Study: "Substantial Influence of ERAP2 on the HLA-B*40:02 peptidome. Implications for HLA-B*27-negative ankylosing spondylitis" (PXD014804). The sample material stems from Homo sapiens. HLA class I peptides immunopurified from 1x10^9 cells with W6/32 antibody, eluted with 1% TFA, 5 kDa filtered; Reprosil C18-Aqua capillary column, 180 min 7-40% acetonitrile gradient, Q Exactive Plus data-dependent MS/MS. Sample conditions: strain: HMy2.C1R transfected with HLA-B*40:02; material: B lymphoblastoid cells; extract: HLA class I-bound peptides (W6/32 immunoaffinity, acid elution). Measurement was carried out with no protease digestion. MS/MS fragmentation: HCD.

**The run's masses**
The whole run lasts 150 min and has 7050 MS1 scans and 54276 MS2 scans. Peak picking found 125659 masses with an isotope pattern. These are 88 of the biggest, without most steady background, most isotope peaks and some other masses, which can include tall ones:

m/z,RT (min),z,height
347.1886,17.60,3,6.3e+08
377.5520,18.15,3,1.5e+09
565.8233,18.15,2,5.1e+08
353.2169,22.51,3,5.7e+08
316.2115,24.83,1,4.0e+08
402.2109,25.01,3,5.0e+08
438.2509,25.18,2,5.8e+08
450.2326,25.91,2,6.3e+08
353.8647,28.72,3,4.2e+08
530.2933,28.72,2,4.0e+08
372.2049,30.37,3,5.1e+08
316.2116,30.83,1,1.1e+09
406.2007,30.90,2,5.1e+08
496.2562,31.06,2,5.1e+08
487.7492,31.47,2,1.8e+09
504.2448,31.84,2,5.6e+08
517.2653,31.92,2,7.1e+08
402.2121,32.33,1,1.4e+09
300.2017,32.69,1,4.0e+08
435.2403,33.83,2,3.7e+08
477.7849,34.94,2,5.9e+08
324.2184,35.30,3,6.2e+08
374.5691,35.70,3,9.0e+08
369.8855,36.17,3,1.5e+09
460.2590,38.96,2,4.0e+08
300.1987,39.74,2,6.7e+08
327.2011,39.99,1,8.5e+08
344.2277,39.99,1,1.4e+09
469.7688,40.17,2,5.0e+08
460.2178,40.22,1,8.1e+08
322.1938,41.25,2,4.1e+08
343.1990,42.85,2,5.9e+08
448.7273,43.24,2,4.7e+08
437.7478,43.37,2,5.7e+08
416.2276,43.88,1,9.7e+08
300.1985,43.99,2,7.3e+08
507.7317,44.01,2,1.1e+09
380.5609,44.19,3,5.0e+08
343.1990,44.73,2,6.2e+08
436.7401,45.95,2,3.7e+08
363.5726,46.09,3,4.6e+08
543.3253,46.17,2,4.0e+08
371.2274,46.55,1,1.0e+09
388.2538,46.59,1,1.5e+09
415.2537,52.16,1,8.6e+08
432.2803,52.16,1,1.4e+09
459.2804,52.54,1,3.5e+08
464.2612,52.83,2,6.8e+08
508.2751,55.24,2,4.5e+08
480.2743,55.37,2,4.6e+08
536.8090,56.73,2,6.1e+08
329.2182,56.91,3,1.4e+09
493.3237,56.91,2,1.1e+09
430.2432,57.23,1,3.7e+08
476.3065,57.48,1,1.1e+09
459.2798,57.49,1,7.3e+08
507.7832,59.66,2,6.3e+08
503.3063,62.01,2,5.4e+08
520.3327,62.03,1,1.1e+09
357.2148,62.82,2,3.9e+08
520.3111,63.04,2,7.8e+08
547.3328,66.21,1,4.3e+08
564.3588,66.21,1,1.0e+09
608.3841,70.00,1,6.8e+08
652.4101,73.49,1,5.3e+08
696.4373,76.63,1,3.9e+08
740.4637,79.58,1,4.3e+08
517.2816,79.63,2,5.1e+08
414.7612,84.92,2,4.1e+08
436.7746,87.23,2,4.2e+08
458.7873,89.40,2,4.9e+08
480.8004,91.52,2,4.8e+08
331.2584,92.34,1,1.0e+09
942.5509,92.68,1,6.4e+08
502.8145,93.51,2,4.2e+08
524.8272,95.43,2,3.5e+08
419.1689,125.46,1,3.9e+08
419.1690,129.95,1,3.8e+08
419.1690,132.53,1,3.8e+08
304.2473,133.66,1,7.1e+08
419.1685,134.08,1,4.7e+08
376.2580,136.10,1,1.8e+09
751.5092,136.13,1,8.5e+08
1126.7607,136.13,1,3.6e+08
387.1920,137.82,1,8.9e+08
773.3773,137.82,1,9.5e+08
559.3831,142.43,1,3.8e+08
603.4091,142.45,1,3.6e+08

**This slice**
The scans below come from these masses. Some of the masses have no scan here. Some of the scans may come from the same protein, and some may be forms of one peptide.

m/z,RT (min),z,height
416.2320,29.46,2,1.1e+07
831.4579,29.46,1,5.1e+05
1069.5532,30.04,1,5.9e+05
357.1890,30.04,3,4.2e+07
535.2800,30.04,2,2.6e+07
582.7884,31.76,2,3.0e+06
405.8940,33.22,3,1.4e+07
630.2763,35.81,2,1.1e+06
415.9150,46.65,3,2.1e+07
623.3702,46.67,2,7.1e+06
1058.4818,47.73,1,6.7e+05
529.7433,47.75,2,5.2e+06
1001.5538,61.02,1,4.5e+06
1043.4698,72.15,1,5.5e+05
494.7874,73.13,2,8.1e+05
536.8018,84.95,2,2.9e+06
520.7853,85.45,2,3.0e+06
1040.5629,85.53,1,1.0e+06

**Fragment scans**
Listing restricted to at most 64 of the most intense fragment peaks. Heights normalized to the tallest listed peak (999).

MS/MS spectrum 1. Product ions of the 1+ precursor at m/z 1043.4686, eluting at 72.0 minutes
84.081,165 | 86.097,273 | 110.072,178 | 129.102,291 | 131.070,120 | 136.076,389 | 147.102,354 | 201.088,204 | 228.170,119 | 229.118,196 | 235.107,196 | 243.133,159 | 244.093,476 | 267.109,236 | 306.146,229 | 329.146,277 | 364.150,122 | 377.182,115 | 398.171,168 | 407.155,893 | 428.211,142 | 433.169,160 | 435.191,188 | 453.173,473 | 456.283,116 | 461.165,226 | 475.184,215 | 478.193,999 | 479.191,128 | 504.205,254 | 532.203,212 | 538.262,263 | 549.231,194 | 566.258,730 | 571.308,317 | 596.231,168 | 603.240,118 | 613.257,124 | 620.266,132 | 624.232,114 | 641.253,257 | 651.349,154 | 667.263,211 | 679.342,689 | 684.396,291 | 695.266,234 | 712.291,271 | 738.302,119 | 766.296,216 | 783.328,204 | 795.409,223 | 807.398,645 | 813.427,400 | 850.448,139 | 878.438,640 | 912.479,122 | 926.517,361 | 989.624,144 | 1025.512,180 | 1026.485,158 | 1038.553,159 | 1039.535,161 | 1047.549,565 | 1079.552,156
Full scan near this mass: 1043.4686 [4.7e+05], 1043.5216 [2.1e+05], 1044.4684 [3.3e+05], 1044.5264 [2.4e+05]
Best hit: NEYAYAAEL (confidence 0.99)
Source protein: Insulin-degrading enzyme (IDE, P14735)
Explained peaks: L/I immonium = 86.097, Y immonium = 136.076, y2-H2O = 243.133, b2 = 244.093, internal-AYA = 306.146, internal-EYA = 364.150, internal-AYAA = 377.182, internal-YAY = 398.171, b3 = 407.155, b4-NH3 = 461.165, b4 = 478.193, a5 = 613.257, b5-NH3 = 624.232, b5 = 641.253, b6-NH3 = 695.266, b6 = 712.291, b7-NH3 = 766.296, b7 = 783.328

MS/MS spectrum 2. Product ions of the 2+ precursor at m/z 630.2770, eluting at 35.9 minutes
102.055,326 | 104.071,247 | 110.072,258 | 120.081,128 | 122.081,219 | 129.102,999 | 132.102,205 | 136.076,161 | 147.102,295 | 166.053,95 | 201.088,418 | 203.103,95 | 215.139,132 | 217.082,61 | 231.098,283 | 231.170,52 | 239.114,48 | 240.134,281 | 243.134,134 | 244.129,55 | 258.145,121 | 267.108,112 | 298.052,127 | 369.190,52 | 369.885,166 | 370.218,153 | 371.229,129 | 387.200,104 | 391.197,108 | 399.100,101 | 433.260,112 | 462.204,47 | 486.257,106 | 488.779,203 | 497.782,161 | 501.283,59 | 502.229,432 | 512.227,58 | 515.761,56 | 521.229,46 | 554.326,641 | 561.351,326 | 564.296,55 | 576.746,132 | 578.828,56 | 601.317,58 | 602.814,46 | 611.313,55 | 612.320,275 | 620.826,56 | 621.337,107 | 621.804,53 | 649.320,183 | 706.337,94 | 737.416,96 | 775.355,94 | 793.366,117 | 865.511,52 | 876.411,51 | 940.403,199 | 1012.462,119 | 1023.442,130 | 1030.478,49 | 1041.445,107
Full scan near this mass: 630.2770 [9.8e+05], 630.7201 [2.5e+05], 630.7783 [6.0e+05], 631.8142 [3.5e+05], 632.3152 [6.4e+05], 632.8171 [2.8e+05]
Best hit: KELDYGSM(+15.99)TEA (confidence 0.99)
Source protein: Serine/threonine-protein kinase Nek2 (NEK2, P51955)
Explained peaks: E immonium = 102.055, Y immonium = 136.076, y2-H2O = 201.088, b2-H2O = 240.134, b2 = 258.145, b3 = 371.229, b4 = 486.257, b9-H2O(2+) = 512.227, b9(2+) = 521.229, b10-H2O(2+) = 576.746, b5 = 649.320, b6 = 706.337, b7-H2O = 775.355, b7 = 793.366, b8-CH4SO = 876.411, b8 = 940.403, b9-H2O = 1023.442, b9 = 1041.445

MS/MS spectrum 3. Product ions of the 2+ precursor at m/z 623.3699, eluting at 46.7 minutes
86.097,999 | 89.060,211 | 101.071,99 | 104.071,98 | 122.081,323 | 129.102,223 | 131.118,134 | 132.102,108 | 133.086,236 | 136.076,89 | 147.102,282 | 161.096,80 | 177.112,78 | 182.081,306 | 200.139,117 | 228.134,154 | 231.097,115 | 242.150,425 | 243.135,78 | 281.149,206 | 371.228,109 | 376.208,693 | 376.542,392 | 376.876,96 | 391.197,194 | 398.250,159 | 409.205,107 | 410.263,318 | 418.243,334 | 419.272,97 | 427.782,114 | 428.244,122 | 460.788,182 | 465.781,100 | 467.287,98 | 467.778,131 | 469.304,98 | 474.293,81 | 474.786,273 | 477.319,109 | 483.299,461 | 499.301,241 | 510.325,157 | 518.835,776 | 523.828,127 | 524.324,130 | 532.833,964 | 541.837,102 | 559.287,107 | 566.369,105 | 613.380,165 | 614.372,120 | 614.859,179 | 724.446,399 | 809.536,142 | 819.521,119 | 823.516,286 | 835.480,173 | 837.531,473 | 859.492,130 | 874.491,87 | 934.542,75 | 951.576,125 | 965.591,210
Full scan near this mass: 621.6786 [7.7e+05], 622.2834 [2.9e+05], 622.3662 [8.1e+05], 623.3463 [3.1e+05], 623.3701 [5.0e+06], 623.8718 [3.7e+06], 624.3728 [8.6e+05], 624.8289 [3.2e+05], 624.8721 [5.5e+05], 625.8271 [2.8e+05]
Best hit: IQRTPKIQVY (confidence 0.95)
Source protein: Beta-2-microglobulin (B2M, P61769)
Explained peaks: L/I immonium = 86.097, Q immonium = 101.071, Y immonium = 136.076, y1 = 182.081, internal-QV-CO = 200.139, internal-QV = 228.134, b2 = 242.150, y2 = 281.149, y3-H2O = 391.197, b3 = 398.250, y3 = 409.205, b7-H2O(2+) = 410.263, b7(2+) = 419.272, b8-H2O(2+) = 474.293, b8-NH3(2+) = 474.786, b8(2+) = 483.299, b4 = 499.301, b9-H2O(2+) = 523.828, b9-NH3(2+) = 524.324, b9(2+) = 532.833, internal-PKIQV = 566.369, parent-NH3(2+) = 614.859, b6 = 724.446, a7 = 809.536, b7-H2O = 819.521, b7 = 837.531, b8 = 965.591

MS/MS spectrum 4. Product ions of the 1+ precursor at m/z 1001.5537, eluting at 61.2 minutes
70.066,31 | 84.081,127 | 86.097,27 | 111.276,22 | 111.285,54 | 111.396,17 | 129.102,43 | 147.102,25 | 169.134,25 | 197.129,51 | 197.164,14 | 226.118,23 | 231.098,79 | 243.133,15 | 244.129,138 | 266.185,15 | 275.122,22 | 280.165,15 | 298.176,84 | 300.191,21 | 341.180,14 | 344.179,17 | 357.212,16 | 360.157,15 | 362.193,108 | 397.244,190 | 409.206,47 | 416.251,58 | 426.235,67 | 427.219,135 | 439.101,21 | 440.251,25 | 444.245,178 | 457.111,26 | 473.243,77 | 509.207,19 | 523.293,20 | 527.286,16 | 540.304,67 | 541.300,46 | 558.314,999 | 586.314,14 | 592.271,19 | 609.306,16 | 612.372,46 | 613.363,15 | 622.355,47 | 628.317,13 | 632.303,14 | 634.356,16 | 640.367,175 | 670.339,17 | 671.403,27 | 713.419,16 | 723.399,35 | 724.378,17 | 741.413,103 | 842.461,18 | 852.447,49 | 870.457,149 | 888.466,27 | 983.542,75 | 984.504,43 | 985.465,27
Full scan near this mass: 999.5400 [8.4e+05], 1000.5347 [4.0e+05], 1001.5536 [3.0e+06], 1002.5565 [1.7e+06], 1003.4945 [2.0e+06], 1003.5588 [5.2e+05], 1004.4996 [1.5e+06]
Best hit: KDSIPVTEL (confidence 0.99)
Source protein: Proteasome maturation protein (POMP, Q9Y244)
Explained peaks: P immonium = 70.066, K-NH3 immonium = 84.081, L/I immonium = 86.097, internal-PV-CO = 169.134, internal-PV = 197.129, internal-TE = 231.098, y2-H2O = 243.133, b2 = 244.129, internal-SIP-H2O = 280.165, internal-SIP = 298.176, y3-H2O = 344.179, y3 = 362.193, internal-SIPV = 397.244, a4 = 416.251, b4-H2O = 426.235, b4-NH3 = 427.219, b4 = 444.245, b5-H2O = 523.293, y5-H2O = 540.304, b5 = 541.300, y5 = 558.314, a6 = 612.372, b6-H2O = 622.355, b6 = 640.367, y6 = 671.403, a7 = 713.419, b7-H2O = 723.399, b7 = 741.413, a8 = 842.461, b8-H2O = 852.447, b8 = 870.457, parent-H2O = 983.542

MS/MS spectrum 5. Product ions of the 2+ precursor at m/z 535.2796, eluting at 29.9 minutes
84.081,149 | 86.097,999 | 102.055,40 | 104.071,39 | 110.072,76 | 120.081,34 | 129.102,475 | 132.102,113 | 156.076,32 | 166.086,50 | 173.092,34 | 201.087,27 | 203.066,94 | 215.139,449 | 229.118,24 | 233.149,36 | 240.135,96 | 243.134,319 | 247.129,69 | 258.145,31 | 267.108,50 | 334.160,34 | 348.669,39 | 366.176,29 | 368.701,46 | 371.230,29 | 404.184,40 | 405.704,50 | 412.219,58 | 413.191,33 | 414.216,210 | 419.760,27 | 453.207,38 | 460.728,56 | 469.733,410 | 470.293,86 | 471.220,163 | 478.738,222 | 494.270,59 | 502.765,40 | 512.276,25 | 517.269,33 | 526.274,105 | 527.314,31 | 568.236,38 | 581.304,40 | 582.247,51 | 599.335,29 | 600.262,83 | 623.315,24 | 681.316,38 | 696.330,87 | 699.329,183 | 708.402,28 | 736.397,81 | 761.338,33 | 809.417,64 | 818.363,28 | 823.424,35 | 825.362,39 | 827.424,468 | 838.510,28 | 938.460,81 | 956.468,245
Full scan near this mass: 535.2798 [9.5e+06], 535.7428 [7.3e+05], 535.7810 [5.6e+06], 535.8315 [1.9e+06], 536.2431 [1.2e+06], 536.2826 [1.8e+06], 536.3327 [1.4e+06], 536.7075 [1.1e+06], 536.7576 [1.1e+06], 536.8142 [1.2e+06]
Best hit: IEKVEHSDL (confidence 0.99)
Source protein: Beta-2-microglobulin (B2M, P61769)
Explained peaks: K-NH3 immonium = 84.081, L/I immonium = 86.097, E immonium = 102.055, H immonium = 110.072, y1 = 132.102, internal-SD = 203.066, a2 = 215.139, y2-H2O = 229.118, internal-EK-H2O = 240.135, b2 = 243.134, y2 = 247.129, internal-EK = 258.145, internal-EH = 267.108, y3 = 334.160, internal-VEH = 366.176, b6(2+) = 368.701, b3 = 371.230, y7-NH3(2+) = 405.704, b7(2+) = 412.219, y7(2+) = 414.216, y4-H2O = 453.207, b8-H2O(2+) = 460.728, b8(2+) = 469.733, b4 = 470.293, y4 = 471.220, y8(2+) = 478.738, internal-KVEH = 494.270, parent-H2O(2+) = 526.274, y5-H2O = 582.247, b5 = 599.335, y5 = 600.262, y6-H2O = 681.316, y6 = 699.329, a6 = 708.402, b6 = 736.397, y7-H2O = 809.417, b7 = 823.424, y7 = 827.424, b8 = 938.460, y8 = 956.468

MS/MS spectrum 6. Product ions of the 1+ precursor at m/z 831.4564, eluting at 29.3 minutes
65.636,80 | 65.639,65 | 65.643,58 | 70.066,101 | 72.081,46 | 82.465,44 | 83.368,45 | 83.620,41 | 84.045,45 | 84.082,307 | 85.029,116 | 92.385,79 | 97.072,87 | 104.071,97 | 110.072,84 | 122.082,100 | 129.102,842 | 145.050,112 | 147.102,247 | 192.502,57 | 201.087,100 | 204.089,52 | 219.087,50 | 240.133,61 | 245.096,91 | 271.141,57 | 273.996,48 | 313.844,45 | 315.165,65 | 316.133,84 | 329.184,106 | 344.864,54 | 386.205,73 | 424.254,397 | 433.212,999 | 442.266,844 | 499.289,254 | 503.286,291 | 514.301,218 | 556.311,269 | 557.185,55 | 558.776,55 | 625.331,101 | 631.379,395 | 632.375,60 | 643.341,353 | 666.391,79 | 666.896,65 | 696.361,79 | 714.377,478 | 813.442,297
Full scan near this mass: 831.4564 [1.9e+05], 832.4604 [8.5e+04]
Best hit: AEKLGGSAV (confidence 0.99)
Source protein: Cofilin-1 (CFL1, P23528)
Explained peaks: V immonium = 72.081, E-H2O immonium = 84.045, K-NH3 immonium = 84.082, b2 = 201.087, y4-H2O = 315.165, b3 = 329.184, b4-H2O = 424.254, b4 = 442.266, b5 = 499.289, y6 = 503.286, b6 = 556.311, b7-H2O = 625.331, y7 = 631.379, b7 = 643.341, b8-H2O = 696.361, b8 = 714.377, parent-H2O = 813.442

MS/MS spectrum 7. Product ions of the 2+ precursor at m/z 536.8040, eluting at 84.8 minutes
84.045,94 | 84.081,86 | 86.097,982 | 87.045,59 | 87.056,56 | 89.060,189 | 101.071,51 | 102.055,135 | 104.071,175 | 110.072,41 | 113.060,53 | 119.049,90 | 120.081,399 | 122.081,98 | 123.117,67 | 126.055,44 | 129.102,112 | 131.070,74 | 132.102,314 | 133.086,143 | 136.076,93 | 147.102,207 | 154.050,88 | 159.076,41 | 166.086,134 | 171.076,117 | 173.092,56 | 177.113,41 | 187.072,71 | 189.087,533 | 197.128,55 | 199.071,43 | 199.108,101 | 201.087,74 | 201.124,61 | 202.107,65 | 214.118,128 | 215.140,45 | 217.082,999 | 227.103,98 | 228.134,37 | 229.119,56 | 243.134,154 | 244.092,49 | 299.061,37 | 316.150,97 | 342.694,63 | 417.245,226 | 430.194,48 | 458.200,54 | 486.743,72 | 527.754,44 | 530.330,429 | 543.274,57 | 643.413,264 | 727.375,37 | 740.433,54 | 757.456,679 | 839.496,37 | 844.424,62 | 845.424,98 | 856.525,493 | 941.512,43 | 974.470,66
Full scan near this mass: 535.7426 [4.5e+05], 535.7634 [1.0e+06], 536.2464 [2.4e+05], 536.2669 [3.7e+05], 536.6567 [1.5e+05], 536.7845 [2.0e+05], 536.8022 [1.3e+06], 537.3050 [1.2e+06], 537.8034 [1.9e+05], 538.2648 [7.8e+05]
Best hit: SEVNLLREL (confidence 0.99)
Source protein: Serine/threonine-protein kinase Nek2 (NEK2, P51955)
Explained peaks: E-H2O immonium = 84.045, L/I immonium = 86.097, N immonium = 87.056, E immonium = 102.055, y1 = 132.102, a2 = 189.087, b2-H2O = 199.071, internal-EV-CO = 201.124, internal-VN = 214.118, b2 = 217.082, internal-NL = 228.134, internal-EV = 229.119, y2-H2O = 243.134, b3 = 316.150, y3 = 417.245, b4 = 430.194, y4 = 530.330, b5 = 543.274, y5 = 643.413, y6-NH3 = 740.433, y6 = 757.456, y7-NH3 = 839.496, y7 = 856.525, b8 = 941.512

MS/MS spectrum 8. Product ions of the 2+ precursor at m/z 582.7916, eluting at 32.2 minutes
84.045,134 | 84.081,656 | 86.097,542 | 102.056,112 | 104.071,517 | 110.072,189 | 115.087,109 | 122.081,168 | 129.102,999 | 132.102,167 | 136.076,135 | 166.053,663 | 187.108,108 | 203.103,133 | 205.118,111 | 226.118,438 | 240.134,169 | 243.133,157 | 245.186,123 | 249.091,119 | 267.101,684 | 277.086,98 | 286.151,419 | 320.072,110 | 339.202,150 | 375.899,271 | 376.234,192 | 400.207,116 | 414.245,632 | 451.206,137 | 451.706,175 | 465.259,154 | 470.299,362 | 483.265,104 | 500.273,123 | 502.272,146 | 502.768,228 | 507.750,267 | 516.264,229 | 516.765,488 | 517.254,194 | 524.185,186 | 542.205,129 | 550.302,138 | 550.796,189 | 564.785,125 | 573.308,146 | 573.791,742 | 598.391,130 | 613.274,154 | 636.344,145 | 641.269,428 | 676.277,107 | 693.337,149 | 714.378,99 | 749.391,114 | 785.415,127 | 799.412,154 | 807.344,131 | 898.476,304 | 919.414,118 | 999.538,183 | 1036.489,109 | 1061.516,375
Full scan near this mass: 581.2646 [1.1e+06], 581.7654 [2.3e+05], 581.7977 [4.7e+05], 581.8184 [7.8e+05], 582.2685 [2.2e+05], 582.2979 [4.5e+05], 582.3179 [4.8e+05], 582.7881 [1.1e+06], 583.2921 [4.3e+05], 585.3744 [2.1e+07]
Best hit: KELQHYVTM(+15.99) (confidence 0.99)
Source protein: Serine/threonine-protein kinase mTOR (MTOR, P42345)
Explained peaks: E-H2O immonium = 84.045, K-NH3 immonium = 84.081, L/I immonium = 86.097, E immonium = 102.056, H immonium = 110.072, Y immonium = 136.076, y1 = 166.053, y2-CH4SO = 203.103, b2-H2O = 240.134, y2-H2O = 249.091, y2 = 267.101, b6(2+) = 400.207, b8(2+) = 500.273, parent-H2O(2+) = 573.791, b5 = 636.344, b6 = 799.412, b7 = 898.476, b8 = 999.538, y8 = 1036.489

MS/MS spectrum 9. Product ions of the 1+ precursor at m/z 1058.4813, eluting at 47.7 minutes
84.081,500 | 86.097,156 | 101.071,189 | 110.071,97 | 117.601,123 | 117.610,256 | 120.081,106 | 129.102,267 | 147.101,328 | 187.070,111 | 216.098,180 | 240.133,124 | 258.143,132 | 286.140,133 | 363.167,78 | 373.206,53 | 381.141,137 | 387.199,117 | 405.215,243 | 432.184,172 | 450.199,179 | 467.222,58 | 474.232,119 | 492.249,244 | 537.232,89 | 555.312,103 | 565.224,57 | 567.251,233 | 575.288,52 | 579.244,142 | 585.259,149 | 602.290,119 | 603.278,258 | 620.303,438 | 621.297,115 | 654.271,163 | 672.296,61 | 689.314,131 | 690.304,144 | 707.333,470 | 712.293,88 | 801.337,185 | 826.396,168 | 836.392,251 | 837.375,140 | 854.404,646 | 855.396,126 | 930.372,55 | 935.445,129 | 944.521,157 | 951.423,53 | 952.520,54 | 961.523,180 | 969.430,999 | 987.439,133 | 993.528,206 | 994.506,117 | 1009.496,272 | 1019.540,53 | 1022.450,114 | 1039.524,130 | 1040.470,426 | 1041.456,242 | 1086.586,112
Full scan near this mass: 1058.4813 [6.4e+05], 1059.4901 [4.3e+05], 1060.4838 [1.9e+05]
Best hit: KEFSQSFDA (confidence 0.99)
Source protein: Ubiquitin carboxyl-terminal hydrolase isozyme L5 (UCHL5, Q9Y5K5)
Explained peaks: K-NH3 immonium = 84.081, Q immonium = 101.071, F immonium = 120.081, y2-H2O = 187.070, internal-SQ = 216.098, b2 = 258.143, internal-FSQ = 363.167, b3 = 405.215, internal-FSQS = 450.199, b4-H2O = 474.232, b4 = 492.249, y5 = 567.251, b5-H2O = 602.290, b5-NH3 = 603.278, b5 = 620.303, y6 = 654.271, b6-H2O = 689.314, b6-NH3 = 690.304, b6 = 707.333, y7 = 801.337, b7-H2O = 836.392, b7-NH3 = 837.375, b7 = 854.404, y8 = 930.372, b8-H2O = 951.423, b8 = 969.430, parent-H2O = 1040.470, parent-NH3 = 1041.456

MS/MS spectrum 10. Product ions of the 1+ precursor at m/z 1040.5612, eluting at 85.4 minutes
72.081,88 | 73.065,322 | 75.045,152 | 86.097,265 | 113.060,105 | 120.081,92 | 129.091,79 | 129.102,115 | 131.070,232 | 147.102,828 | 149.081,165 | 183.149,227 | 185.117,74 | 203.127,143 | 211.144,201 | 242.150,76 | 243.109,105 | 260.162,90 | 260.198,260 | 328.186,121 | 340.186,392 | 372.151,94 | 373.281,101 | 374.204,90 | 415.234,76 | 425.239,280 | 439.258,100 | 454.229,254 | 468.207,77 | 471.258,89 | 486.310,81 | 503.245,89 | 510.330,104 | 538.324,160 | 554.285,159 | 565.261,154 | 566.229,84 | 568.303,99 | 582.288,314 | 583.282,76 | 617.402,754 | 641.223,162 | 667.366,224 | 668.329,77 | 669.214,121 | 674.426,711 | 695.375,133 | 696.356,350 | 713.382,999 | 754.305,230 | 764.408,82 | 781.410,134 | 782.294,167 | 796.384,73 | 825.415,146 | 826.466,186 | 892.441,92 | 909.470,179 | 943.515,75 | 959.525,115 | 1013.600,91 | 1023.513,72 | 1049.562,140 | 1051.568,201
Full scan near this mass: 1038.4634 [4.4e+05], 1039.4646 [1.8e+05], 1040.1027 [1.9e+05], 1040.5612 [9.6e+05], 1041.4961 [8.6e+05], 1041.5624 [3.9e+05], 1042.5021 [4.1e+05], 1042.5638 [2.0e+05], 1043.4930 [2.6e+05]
Best hit: VDLPIENQL (confidence 0.99)
Source protein: Heat shock 70 kDa protein 4 (HSPA4, P34932)
Explained peaks: V immonium = 72.081, L/I immonium = 86.097, y2-H2O = 242.150, y2 = 260.162, b3 = 328.186, internal-PIE = 340.186, internal-ENQ = 372.151, y3 = 374.204, b4 = 425.239, internal-DLPI = 439.258, internal-PIEN = 454.229, y4 = 503.245, a5 = 510.330, b5 = 538.324, internal-PIENQ = 582.288, b6 = 667.366, y6-H2O = 695.375, y6-NH3 = 696.356, y6 = 713.382, b7 = 781.410, y7 = 826.466, b8-NH3 = 892.441, b8 = 909.470

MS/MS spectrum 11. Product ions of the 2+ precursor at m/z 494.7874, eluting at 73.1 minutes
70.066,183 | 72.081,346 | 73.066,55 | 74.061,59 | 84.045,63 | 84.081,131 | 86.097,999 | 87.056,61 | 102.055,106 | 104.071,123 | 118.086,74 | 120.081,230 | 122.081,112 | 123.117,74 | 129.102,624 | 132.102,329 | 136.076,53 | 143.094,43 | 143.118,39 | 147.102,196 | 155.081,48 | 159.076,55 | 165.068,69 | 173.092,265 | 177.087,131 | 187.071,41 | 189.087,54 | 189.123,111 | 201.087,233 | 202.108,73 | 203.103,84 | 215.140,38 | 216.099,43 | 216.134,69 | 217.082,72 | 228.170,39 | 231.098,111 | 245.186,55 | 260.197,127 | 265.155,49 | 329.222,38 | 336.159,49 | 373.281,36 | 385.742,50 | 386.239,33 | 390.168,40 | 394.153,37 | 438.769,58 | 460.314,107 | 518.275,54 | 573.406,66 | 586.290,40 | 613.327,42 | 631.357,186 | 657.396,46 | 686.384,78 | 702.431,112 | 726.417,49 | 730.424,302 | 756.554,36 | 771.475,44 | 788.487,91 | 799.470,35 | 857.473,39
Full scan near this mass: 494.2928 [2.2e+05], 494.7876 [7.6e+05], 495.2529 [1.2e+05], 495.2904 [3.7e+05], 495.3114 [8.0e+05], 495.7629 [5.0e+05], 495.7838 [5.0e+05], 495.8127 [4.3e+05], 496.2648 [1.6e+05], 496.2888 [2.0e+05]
Best hit: AENTLSKLL (confidence 0.99)
Source protein: DDB1- and CUL4-associated factor 12 (DCAF12, Q5T6F0)
Explained peaks: T immonium = 74.061, E-H2O immonium = 84.045, K-NH3 immonium = 84.081, L/I immonium = 86.097, N immonium = 87.056, E immonium = 102.055, y1 = 132.102, a2 = 173.092, b2 = 201.087, y2 = 245.186, y3 = 373.281, y7-H2O(2+) = 385.742, y4 = 460.314, y7 = 788.487, b8 = 857.473

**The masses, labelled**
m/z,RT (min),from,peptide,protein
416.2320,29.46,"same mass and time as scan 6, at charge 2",AEKLGGSAV,CFL1
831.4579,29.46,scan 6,AEKLGGSAV,CFL1
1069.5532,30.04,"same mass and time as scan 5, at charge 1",IEKVEHSDL,B2M
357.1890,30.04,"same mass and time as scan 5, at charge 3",IEKVEHSDL,B2M
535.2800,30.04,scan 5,IEKVEHSDL,B2M
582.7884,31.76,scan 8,KELQHYVTM(+15.99),MTOR
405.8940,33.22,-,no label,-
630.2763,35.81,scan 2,KELDYGSM(+15.99)TEA,NEK2
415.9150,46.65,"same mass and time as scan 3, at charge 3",IQRTPKIQVY,B2M
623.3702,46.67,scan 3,IQRTPKIQVY,B2M
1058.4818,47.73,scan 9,KEFSQSFDA,UCHL5
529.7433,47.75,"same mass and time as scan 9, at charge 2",KEFSQSFDA,UCHL5
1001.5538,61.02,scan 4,KDSIPVTEL,POMP
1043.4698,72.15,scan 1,NEYAYAAEL,IDE
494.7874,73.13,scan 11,AENTLSKLL,DCAF12
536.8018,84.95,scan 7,SEVNLLREL,NEK2
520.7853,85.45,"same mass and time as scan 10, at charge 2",VDLPIENQL,HSPA4
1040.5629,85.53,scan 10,VDLPIENQL,HSPA4

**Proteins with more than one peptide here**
- Scans 2 and 7: 2 peptides of Serine/threonine-protein kinase Nek2 (NEK2, P51955). These scans cover residues 37-47 and 54-62 of its 445 residues.
- Scans 3 and 5: 2 peptides of Beta-2-microglobulin (B2M, P61769). These scans cover residues 21-30 and 66-74 of its 119 residues.